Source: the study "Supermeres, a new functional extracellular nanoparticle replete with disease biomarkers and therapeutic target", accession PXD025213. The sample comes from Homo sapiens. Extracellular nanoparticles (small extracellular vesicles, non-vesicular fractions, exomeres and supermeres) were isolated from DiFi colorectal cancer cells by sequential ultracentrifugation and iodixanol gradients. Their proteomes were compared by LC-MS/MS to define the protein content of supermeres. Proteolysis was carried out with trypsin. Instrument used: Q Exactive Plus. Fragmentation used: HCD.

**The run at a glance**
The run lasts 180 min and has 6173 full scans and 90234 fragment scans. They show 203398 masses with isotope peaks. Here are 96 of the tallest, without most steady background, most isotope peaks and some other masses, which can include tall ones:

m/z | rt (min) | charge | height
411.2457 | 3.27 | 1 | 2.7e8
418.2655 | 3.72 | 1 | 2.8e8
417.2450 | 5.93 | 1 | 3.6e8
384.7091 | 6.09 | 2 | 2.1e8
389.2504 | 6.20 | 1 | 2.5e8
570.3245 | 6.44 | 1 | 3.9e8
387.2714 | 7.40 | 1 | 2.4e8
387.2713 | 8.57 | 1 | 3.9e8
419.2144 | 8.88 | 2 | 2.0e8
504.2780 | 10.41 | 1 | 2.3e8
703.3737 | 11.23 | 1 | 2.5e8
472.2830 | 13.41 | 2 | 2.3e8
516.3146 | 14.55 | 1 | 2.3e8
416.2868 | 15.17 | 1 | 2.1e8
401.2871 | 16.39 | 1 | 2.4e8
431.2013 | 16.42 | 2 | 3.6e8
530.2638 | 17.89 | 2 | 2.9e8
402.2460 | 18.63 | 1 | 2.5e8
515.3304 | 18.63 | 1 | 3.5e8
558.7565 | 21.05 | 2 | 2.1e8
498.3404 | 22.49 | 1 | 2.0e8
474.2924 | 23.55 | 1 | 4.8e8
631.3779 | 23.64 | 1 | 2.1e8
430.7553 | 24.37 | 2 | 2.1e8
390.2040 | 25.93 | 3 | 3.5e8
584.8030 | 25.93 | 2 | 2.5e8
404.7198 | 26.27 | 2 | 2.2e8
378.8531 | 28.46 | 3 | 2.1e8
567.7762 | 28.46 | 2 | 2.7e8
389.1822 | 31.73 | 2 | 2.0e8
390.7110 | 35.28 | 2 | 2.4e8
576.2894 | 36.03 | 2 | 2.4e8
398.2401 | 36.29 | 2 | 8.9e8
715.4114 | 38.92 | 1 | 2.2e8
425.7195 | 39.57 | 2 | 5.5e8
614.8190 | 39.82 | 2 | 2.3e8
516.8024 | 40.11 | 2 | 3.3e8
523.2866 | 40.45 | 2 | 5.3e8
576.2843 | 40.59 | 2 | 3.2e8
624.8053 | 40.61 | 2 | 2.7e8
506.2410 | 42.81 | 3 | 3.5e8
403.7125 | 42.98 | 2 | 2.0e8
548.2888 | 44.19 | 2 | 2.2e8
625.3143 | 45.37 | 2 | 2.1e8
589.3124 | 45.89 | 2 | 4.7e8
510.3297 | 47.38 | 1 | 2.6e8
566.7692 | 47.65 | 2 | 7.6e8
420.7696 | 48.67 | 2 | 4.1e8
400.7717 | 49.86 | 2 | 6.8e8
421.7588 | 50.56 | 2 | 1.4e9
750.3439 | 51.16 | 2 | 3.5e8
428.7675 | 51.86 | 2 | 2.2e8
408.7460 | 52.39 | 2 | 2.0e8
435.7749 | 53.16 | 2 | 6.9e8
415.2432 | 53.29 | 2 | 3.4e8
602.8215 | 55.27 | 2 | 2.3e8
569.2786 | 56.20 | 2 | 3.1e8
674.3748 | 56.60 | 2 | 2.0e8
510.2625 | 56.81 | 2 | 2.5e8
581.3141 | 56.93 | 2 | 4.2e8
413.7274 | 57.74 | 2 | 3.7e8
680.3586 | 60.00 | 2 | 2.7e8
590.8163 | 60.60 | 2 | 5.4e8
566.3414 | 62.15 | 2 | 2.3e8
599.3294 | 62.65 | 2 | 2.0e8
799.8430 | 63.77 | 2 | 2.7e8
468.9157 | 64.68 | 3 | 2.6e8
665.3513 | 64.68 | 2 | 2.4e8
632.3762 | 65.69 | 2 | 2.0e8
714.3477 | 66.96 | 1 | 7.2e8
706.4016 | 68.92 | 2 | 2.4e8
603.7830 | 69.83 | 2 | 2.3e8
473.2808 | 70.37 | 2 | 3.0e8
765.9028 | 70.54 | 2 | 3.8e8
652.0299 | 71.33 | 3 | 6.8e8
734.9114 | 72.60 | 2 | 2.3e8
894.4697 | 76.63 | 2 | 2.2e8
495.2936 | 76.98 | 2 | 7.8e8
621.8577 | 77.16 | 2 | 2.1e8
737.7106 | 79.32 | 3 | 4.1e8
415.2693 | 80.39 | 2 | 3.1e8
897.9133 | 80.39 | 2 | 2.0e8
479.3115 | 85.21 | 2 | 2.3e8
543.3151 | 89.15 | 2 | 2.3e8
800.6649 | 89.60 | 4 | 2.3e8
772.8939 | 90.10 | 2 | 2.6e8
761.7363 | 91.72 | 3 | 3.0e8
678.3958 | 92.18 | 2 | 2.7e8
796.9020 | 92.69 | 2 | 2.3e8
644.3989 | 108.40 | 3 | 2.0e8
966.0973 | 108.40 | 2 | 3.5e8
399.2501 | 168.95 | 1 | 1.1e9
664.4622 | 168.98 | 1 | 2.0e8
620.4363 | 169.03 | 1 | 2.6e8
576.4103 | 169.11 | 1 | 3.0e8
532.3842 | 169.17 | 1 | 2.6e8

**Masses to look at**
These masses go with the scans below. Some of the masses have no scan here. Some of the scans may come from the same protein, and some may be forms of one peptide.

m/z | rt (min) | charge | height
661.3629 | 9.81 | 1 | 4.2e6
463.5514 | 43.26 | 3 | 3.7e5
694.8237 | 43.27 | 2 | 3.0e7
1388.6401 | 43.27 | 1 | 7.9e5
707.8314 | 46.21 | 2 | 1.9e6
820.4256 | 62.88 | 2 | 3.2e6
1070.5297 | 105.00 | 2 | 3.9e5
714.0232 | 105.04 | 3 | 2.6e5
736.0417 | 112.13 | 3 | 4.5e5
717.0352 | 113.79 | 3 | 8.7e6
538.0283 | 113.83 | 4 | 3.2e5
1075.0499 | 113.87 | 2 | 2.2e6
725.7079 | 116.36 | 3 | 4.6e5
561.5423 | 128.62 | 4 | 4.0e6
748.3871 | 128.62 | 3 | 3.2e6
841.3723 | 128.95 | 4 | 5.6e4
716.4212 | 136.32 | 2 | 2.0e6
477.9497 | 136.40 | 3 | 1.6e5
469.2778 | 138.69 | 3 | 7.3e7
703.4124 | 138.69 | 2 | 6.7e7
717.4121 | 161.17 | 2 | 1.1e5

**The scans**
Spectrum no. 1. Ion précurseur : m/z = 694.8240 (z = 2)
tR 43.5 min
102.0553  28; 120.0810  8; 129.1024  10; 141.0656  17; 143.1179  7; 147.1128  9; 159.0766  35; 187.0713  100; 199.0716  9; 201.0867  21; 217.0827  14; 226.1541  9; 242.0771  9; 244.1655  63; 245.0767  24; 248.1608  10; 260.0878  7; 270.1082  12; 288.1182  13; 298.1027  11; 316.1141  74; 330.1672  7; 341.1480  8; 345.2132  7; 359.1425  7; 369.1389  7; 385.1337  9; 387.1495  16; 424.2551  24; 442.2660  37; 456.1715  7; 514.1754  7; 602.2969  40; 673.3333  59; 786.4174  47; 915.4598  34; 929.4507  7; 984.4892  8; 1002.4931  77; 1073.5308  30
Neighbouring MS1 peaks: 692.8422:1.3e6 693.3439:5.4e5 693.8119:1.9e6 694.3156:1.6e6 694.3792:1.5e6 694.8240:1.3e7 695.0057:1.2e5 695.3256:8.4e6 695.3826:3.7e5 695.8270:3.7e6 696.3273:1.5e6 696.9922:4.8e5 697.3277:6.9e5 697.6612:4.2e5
Explained peaks: 147.1128 is y1 | 244.1655 is y2 | 345.2132 is y3 | 442.2660 is y4 | 602.2969 is y5 | 673.3333 is y6 | 786.4174 is y7 | 915.4598 is y8 | 1002.4931 is y9 | 1073.5308 is y10 | 187.0713 is b2 | 316.1141 is b3 | 387.1495 is b4 | 129.1024 is y1-H2O | 226.1541 is y2-H2O | 424.2551 is y4-H2O | 984.4892 is y9-H2O | 298.1027 is b3-H2O | 369.1389 is b4-H2O | 456.1715 is b5-H2O | 159.0766 is a2 | 288.1182 is a3 | 199.0716 is int. SE-H2O | 201.0867 is int. EA | 217.0827 is int. SE | 245.0767 is int. DE | 330.1672 is int. SEL | 102.0553 is immonium E
Rank 1: ADEASELAC(cam)PTPK, firm
Source protein: Fatty acid synthase (FASN, P49327)

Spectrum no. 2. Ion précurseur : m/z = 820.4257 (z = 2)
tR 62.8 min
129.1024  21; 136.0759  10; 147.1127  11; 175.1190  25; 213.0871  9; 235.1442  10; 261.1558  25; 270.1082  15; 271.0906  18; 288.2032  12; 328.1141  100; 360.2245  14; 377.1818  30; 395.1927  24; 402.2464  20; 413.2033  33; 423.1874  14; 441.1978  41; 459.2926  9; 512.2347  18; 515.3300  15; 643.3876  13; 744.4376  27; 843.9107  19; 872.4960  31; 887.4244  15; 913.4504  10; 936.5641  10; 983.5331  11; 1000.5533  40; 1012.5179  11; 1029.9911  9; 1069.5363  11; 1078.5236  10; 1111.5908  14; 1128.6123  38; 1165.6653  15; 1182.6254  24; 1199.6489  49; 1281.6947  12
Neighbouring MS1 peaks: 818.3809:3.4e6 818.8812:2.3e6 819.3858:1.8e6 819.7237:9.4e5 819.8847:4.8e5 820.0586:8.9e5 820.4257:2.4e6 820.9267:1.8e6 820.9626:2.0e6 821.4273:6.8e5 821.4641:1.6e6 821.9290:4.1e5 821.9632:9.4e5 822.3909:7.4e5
Explained peaks: 175.1190 is y1 | 288.2032 is y2 | 402.2464 is y3 | 515.3300 is y4 | 643.3876 is y5 | 744.4376 is y6 | 872.4960 is y7 | 1000.5533 is y8 | 1128.6123 is y9 | 1199.6489 is y10 | 271.0906 is b2 | 328.1141 is b3 | 441.1978 is b4 | 512.2347 is b5 | 983.5331 is y8-NH3 | 1111.5908 is y9-NH3 | 1182.6254 is y10-NH3 | 423.1874 is b4-H2O | 413.2033 is a4
Rank 1: (+26)-EDGLAQQQTQLNLR, good
Source protein: Fatty acid synthase (FASN, P49327)

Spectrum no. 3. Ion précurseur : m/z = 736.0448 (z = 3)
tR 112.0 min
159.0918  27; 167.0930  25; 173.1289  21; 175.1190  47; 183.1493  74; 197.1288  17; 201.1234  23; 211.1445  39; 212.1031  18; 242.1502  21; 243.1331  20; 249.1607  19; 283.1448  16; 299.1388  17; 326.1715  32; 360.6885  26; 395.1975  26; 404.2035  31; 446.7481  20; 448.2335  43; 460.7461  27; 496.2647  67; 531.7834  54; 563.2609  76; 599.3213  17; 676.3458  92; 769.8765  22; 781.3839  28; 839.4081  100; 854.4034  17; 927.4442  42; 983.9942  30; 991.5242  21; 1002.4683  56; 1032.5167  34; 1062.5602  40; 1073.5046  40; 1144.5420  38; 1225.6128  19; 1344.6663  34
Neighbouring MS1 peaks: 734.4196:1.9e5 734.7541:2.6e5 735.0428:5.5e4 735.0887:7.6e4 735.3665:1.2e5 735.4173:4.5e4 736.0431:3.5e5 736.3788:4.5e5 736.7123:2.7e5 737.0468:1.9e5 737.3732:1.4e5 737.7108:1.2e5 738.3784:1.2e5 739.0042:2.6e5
Explained peaks: 175.1190 is y1 | 448.2335 is y3 | 563.2609 is y4 | 676.3458 is y5 | 839.4081 is y6 | 1002.4683 is y7 | 1073.5046 is y8 | 1144.5420 is y9 | 1344.6663 is y11 | 769.8765 is y12++ | 927.4442 is y15++ | 983.9942 is y16++ | 1032.5167 is y17++ | 1062.5602 is b10 | 531.7834 is b10++ | 173.1289 is int. SI-CO | 183.1493 is int. PL-CO | 201.1234 is int. SI | 211.1445 is int. PL | 326.1715 is int. PLD
Rank 1: AAPLDSIH(cam)SLAAYYIDC(cam)IR, good
Source protein: Fatty acid synthase (FASN, P49327)

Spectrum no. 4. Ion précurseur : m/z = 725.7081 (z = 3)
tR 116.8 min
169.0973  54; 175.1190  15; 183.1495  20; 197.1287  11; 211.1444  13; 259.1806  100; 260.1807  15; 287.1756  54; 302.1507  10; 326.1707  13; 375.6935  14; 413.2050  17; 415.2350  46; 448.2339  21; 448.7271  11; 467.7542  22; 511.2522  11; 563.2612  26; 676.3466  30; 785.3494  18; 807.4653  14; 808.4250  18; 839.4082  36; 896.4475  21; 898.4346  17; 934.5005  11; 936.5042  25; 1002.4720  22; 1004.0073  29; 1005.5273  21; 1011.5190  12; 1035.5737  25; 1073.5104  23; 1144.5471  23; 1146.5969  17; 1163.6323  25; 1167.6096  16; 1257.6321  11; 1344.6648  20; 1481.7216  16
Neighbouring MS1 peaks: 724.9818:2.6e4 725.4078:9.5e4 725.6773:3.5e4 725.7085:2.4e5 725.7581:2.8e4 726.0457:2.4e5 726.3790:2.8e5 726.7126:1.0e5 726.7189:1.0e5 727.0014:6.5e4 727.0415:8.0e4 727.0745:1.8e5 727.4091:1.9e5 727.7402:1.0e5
Compared with scan 3, the neutral mass is about 31.01 Da lighter. Shared peaks include that scan's y3, y4, y5, y6, y7, y8, y9 and y11.
Explained peaks: 175.1190 is y1 | 448.2339 is y3 | 563.2612 is y4 | 676.3466 is y5 | 839.4082 is y6 | 1002.4720 is y7 | 1073.5104 is y8 | 1144.5471 is y9 | 1257.6321 is y10 | 1344.6648 is y11 | 1481.7216 is y12 | 1004.0073 is y17++ | 169.0973 is b2 | 326.1707 is int. PLD | 413.2050 is int. PLDS | 511.2522 is int. AYYI
Rank 1: (+26)-AAPLDSIHSLAAYYIDC(cam)IR, good
Source protein: Fatty acid synthase (FASN, P49327)

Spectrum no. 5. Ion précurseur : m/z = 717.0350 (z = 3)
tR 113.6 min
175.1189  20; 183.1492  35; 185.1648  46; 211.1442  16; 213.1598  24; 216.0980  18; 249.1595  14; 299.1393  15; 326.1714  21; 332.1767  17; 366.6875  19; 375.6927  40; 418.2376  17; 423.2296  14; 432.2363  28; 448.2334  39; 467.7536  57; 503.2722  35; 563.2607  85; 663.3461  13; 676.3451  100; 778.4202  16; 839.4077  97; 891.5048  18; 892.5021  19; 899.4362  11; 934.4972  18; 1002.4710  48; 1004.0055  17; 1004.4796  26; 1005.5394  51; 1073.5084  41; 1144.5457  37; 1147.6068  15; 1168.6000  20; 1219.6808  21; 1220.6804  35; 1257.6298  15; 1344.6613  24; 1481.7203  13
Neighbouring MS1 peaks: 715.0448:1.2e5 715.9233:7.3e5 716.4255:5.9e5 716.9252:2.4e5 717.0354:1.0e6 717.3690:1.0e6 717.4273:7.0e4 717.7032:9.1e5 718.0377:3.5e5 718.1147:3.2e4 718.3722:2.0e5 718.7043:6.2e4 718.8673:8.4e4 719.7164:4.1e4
Relative to scan 3, this peptide measures about 57.03 Da lighter. Shared peaks include that scan's y3, y4, y5, y6, y7, y8, y9 and y11. Shifted by that mass, divided by the ion's charge: that scan's b10 to 1005.5394, b10++ to 503.2722, y17++ to 1004.0055.
Explained peaks: 175.1189 is y1 | 448.2334 is y3 | 563.2607 is y4 | 676.3451 is y5 | 839.4077 is y6 | 1002.4710 is y7 | 1073.5084 is y8 | 1144.5457 is y9 | 1257.6298 is y10 | 1344.6613 is y11 | 1481.7203 is y12 | 1004.0055 is y17++ | 1005.5394 is b10 | 503.2722 is b10++ | 1147.6068 is b12 | 183.1492 is int. PL-CO | 211.1442 is int. PL | 326.1714 is int. PLD | 663.3461 is int. PLDSIH
Rank 1: AAPLDSIHSLAAYYIDC(cam)IR, firm
Source protein: Fatty acid synthase (FASN, P49327)

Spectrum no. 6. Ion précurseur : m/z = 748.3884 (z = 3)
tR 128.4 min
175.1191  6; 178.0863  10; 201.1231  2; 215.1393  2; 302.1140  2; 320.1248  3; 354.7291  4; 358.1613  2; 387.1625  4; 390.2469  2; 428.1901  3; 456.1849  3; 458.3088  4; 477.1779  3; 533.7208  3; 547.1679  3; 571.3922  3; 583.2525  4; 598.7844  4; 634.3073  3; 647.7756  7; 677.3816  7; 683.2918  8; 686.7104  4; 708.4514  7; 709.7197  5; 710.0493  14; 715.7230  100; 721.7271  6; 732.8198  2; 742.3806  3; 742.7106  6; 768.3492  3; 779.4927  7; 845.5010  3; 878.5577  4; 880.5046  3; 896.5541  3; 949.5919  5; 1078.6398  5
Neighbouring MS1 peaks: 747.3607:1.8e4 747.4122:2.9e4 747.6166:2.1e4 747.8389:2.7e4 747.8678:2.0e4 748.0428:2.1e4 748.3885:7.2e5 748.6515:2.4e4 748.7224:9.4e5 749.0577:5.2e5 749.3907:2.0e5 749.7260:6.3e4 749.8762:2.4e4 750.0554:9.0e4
Explained peaks: 175.1191 is y1 | 458.3088 is y4 | 571.3922 is y5 | 708.4514 is y6 | 354.7291 is y6++ | 779.4927 is y7 | 390.2469 is y7++ | 878.5577 is y8 | 949.5919 is y9 | 1078.6398 is y10 | 845.5010 is y15++ | 387.1625 is b3 | 477.1779 is b7++ | 533.7208 is b8++ | 583.2525 is b9++ | 647.7756 is b10++ | 683.2918 is b11++ | 732.8198 is b12++ | 768.3492 is b13++ | 456.1849 is b4-H3PO4 | 428.1901 is b7-H3PO4++ | 598.7844 is b10-H3PO4++ | 634.3073 is b11-H3PO4++ | 715.7230 is parent-H3PO4+++ | 742.3806 is parent-H2O+++ | 742.7106 is parent-NH3+++
Rank 1: DRDS(ph)QRDLVEAVAHILGIR, firm
Source protein: Fatty acid synthase (FASN, P49327)

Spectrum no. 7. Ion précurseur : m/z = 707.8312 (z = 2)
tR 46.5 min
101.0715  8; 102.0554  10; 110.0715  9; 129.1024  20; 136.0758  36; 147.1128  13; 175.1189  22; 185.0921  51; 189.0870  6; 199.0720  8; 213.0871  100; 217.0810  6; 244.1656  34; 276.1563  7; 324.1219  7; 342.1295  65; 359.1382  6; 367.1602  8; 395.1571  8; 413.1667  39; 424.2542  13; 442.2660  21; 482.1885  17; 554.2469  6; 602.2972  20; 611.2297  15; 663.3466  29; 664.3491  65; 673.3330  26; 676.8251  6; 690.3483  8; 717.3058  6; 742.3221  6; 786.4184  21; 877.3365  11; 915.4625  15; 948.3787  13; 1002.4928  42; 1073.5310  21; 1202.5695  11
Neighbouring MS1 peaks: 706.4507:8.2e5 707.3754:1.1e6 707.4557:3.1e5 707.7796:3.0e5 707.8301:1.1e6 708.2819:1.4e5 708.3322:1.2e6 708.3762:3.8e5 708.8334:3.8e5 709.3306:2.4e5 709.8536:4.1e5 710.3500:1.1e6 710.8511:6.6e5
Compared with scan 1, the neutral mass is about 26.01 Da heavier. Shared peaks include scan 1's y2, y4, y5, y6, y7, y8, y9 and y10. Moved by the same mass: that scan's b2 to 213.0871, b3 to 342.1295, b4 to 413.1667.
Explained peaks: 147.1128 is y1 | 244.1656 is y2 | 442.2660 is y4 | 602.2972 is y5 | 673.3330 is y6 | 786.4184 is y7 | 915.4625 is y8 | 1002.4928 is y9 | 1073.5310 is y10 | 1202.5695 is y11 | 213.0871 is b2 | 342.1295 is b3 | 413.1667 is b4 | 742.3221 is b7 | 129.1024 is y1-H2O | 424.2542 is y4-H2O | 324.1219 is b3-H2O | 395.1571 is b4-H2O | 482.1885 is b5-H2O | 611.2297 is b6-H2O | 185.0921 is a2 | 189.0870 is int. SE-CO | 199.0720 is int. SE-H2O | 217.0810 is int. SE | 359.1382 is int. C(cam)PT | 102.0554 is immonium E
Rank 1: (+26)-ADEASELAC(cam)PTPK, good
Source protein: Fatty acid synthase (FASN, P49327)

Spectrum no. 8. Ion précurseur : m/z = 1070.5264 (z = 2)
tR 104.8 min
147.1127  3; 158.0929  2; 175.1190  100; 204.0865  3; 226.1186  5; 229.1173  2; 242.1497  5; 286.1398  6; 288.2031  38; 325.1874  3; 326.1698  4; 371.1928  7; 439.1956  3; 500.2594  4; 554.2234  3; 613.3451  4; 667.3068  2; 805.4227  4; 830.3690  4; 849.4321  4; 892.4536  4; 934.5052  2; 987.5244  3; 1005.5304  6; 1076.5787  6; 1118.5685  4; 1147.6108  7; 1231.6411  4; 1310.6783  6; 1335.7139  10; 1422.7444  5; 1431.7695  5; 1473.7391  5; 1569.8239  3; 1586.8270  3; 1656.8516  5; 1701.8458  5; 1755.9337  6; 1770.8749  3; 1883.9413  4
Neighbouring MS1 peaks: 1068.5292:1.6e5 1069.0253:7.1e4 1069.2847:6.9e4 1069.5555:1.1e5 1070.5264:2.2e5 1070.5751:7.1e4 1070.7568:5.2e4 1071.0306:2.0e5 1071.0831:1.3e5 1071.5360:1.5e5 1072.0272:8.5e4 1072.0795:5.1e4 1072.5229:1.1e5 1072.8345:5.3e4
Relative to scan 5, the neutral mass is about 9.04 Da lighter. Recurring here: scan 5's b10, b12 and y1. Moved by the same mass: scan 5's y3 to 439.1956, y4 to 554.2234, y5 to 667.3068, y6 to 830.3690.
Explained peaks: 175.1190 is y1 | 288.2031 is y2 | 439.1956 is y3 | 554.2234 is y4 | 667.3068 is y5 | 830.3690 is y6 | 805.4227 is b8 | 892.4536 is b9 | 1005.5304 is b10 | 1076.5787 is b11 | 1147.6108 is b12 | 1310.6783 is b13 | 1473.7391 is b14 | 1586.8270 is b15 | 1701.8458 is b16 | 158.0929 is y1-NH3 | 987.5244 is b10-H2O | 229.1173 is int. LD | 326.1698 is int. PLD
Rank 1: AAPLDSIHSLAAYYIDC(triox)IR, good
Source protein: Fatty acid synthase (FASN, P49327)

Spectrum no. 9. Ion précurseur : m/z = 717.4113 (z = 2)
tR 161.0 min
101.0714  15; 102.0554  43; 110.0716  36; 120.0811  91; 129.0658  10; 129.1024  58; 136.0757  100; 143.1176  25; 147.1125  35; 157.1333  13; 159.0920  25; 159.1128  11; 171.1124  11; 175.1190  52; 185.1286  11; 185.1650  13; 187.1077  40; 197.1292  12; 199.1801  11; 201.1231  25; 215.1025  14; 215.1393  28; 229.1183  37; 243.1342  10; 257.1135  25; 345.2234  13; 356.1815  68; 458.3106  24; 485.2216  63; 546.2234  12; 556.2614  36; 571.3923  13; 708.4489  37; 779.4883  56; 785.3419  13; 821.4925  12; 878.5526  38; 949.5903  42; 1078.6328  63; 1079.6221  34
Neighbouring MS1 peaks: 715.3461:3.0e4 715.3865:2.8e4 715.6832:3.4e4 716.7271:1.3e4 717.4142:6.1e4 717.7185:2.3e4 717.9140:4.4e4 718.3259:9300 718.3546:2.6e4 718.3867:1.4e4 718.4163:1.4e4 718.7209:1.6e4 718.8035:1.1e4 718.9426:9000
Compared with scan 6, the neutral mass is about 809.34 Da lighter. Recurring here: scan 6's y1, y4, y5, y6, y7, y8, y9 and y10.
Explained peaks: 175.1190 is y1 | 345.2234 is y3 | 458.3106 is y4 | 571.3923 is y5 | 708.4489 is y6 | 779.4883 is y7 | 878.5526 is y8 | 949.5903 is y9 | 1078.6328 is y10 | 257.1135 is b2 | 356.1815 is b3 | 485.2216 is b4 | 556.2614 is b5 | 229.1183 is a2 | 143.1176 is int. AV-CO | 171.1124 is int. AV | 102.0554 is immonium E | 110.0716 is immonium H
Rank 1: (fo)-DLVEAVAHILGIR, good
Source protein: Fatty acid synthase (FASN, P49327)

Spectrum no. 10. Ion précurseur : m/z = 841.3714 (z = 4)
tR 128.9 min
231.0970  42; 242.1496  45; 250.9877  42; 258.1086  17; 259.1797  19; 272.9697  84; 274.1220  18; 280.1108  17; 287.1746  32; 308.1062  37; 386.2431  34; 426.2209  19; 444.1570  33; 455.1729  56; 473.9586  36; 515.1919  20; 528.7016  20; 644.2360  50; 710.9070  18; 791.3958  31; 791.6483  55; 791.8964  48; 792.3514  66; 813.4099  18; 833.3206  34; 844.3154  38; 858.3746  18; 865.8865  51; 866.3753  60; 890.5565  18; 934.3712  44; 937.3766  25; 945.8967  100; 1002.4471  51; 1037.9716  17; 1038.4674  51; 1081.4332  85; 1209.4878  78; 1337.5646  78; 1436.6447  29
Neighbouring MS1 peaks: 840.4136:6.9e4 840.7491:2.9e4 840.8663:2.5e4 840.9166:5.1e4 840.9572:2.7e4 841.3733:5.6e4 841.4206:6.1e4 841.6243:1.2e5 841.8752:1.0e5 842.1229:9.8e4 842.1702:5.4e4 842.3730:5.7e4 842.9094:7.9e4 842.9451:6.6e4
Explained peaks: 426.2209 is y3 | 833.3206 is y6 | 934.3712 is y7 | 1081.4332 is y8 | 1209.4878 is y9 | 1337.5646 is y10 | 1436.6447 is y11 | 792.3514 is y12++ | 865.8865 is y13++ | 945.8967 is y14++ | 1002.4471 is y15++ | 1037.9716 is y16++ | 858.3746 is b8 | 937.3766 is y14-NH3++ | 231.0970 is int. ET | 274.1220 is int. IC(cam) | 280.1108 is int. C(cam)F-CO | 308.1062 is int. C(cam)F | 444.1570 is int. PGC(cam)E | 455.1729 is int. C(cam)FF | 515.1919 is int. PGC(cam)EA | 644.2360 is int. PGC(cam)EAE
Rank 1: LTPGC(cam)EAEAETEAIC(cam)FFVQQFTDM(diox)EHNR, tentative
Source protein: Fatty acid synthase (FASN, P49327), if the peptide is right

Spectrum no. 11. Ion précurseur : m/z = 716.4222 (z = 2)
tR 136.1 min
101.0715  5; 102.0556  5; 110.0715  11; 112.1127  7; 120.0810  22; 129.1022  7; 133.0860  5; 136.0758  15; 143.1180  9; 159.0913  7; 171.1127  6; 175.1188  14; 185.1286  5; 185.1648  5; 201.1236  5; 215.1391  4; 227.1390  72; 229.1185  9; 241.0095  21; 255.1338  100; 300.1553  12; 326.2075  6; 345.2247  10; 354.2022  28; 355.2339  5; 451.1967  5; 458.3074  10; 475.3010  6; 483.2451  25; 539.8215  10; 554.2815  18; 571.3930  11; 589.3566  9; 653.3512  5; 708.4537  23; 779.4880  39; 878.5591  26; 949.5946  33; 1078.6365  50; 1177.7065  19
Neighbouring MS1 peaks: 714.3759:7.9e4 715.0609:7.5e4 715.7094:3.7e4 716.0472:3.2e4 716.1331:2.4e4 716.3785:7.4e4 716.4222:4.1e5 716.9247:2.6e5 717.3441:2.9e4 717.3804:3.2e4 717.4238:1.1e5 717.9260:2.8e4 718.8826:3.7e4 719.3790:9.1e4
Compared with scan 9, the neutral mass is about 1.98 Da lighter. The peaks in common include that scan's y3, y4, y5, y6, y7, y8, y9 and y10. Shifted by that mass: that scan's b2 to 255.1338, b3 to 354.2022, b4 to 483.2451, b5 to 554.2815.
Explained peaks: 175.1188 is y1 | 345.2247 is y3 | 458.3074 is y4 | 571.3930 is y5 | 708.4537 is y6 | 779.4880 is y7 | 878.5591 is y8 | 949.5946 is y9 | 475.3010 is y9++ | 1078.6365 is y10 | 539.8215 is y10++ | 1177.7065 is y11 | 589.3566 is y11++ | 255.1338 is b2 | 354.2022 is b3 | 483.2451 is b4 | 554.2815 is b5 | 653.3512 is b6 | 227.1390 is a2 | 326.2075 is a3 | 143.1180 is int. AV-CO | 171.1127 is int. AV | 201.1236 is int. VE-CO | 229.1185 is int. VE | 300.1553 is int. VEA | 102.0556 is immonium E | 110.0715 is immonium H
Rank 1: (+26)-DLVEAVAHILGIR, good
Source protein: Fatty acid synthase (FASN, P49327)

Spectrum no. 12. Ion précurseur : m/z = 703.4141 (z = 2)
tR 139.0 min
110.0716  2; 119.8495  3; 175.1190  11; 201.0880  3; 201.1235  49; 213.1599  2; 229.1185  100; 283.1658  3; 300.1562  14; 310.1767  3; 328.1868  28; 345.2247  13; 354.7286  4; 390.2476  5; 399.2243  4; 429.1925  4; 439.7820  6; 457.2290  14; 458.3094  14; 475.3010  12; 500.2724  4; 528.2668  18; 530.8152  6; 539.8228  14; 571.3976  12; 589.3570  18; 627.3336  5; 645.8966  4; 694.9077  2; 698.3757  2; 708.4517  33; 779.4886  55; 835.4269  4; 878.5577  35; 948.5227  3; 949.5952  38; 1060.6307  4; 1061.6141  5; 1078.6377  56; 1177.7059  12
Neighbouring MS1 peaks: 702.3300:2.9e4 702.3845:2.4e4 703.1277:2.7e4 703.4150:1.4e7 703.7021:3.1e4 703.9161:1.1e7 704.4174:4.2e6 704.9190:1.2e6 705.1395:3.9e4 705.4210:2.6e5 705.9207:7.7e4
Against scan 11, the neutral mass is about 26.02 Da lighter. Shared peaks include scan 11's y7, y8, y9, y9++, y10, y10++, y11 and y11++. Shifted by that mass: that scan's b2 to 229.1185, b3 to 328.1868, b4 to 457.2290, b5 to 528.2668, b6 to 627.3336.
Explained peaks: 175.1190 is y1 | 345.2247 is y3 | 458.3094 is y4 | 571.3976 is y5 | 708.4517 is y6 | 354.7286 is y6++ | 779.4886 is y7 | 390.2476 is y7++ | 878.5577 is y8 | 439.7820 is y8++ | 949.5952 is y9 | 475.3010 is y9++ | 1078.6377 is y10 | 539.8228 is y10++ | 1177.7059 is y11 | 589.3570 is y11++ | 645.8966 is y12++ | 229.1185 is b2 | 328.1868 is b3 | 457.2290 is b4 | 528.2668 is b5 | 627.3336 is b6 | 698.3757 is b7 | 835.4269 is b8 | 948.5227 is b9 | 1060.6307 is y10-H2O | 530.8152 is y10-H2O++ | 310.1767 is b3-H2O | 201.1235 is a2 | 500.2724 is a5 | 201.0880 is int. EA | 213.1599 is int. LV | 300.1562 is int. VEA | 399.2243 is int. VEAV | 110.0716 is immonium H
Rank 1: DLVEAVAHILGIR, firm
Source protein: Fatty acid synthase (FASN, P49327)

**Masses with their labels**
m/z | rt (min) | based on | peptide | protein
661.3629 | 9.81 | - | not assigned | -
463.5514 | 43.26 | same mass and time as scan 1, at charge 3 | ADEASELAC(cam)PTPK | FASN
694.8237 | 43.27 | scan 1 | ADEASELAC(cam)PTPK | FASN
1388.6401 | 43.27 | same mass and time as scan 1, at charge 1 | ADEASELAC(cam)PTPK | FASN
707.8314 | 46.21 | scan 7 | (+26)-ADEASELAC(cam)PTPK | FASN
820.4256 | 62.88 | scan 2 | (+26)-EDGLAQQQTQLNLR | FASN
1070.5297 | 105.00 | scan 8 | AAPLDSIHSLAAYYIDC(triox)IR | FASN
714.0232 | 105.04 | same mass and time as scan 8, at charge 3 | AAPLDSIHSLAAYYIDC(triox)IR | FASN
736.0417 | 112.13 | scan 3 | AAPLDSIH(cam)SLAAYYIDC(cam)IR | FASN
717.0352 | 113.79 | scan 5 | AAPLDSIHSLAAYYIDC(cam)IR | FASN
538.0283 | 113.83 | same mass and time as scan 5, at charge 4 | AAPLDSIHSLAAYYIDC(cam)IR | FASN
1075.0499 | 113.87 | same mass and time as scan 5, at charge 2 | AAPLDSIHSLAAYYIDC(cam)IR | FASN
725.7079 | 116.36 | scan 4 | (+26)-AAPLDSIHSLAAYYIDC(cam)IR | FASN
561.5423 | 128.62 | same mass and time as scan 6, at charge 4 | DRDS(ph)QRDLVEAVAHILGIR | FASN
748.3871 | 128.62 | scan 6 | DRDS(ph)QRDLVEAVAHILGIR | FASN
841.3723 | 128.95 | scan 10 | LTPGC(cam)EAEAETEAIC(cam)FFVQQFTDM(diox)EHNR (only a guess) | FASN, if the peptide is right
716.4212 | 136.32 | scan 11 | (+26)-DLVEAVAHILGIR | FASN
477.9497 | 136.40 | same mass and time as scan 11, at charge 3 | (+26)-DLVEAVAHILGIR | FASN
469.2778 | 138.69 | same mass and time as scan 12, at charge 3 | DLVEAVAHILGIR | FASN
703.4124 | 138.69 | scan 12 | DLVEAVAHILGIR | FASN
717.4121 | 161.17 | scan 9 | (fo)-DLVEAVAHILGIR | FASN

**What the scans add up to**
- Scans 1, 2, 3, 4, 5, 6, 7, 8, 9, 11 and 12: 5 peptides of Fatty acid synthase (FASN, P49327). These scans cover residues 2120-2138, 2194-2220 and 2276-2294 of its 2511 residues. Scan 10 may belong here too.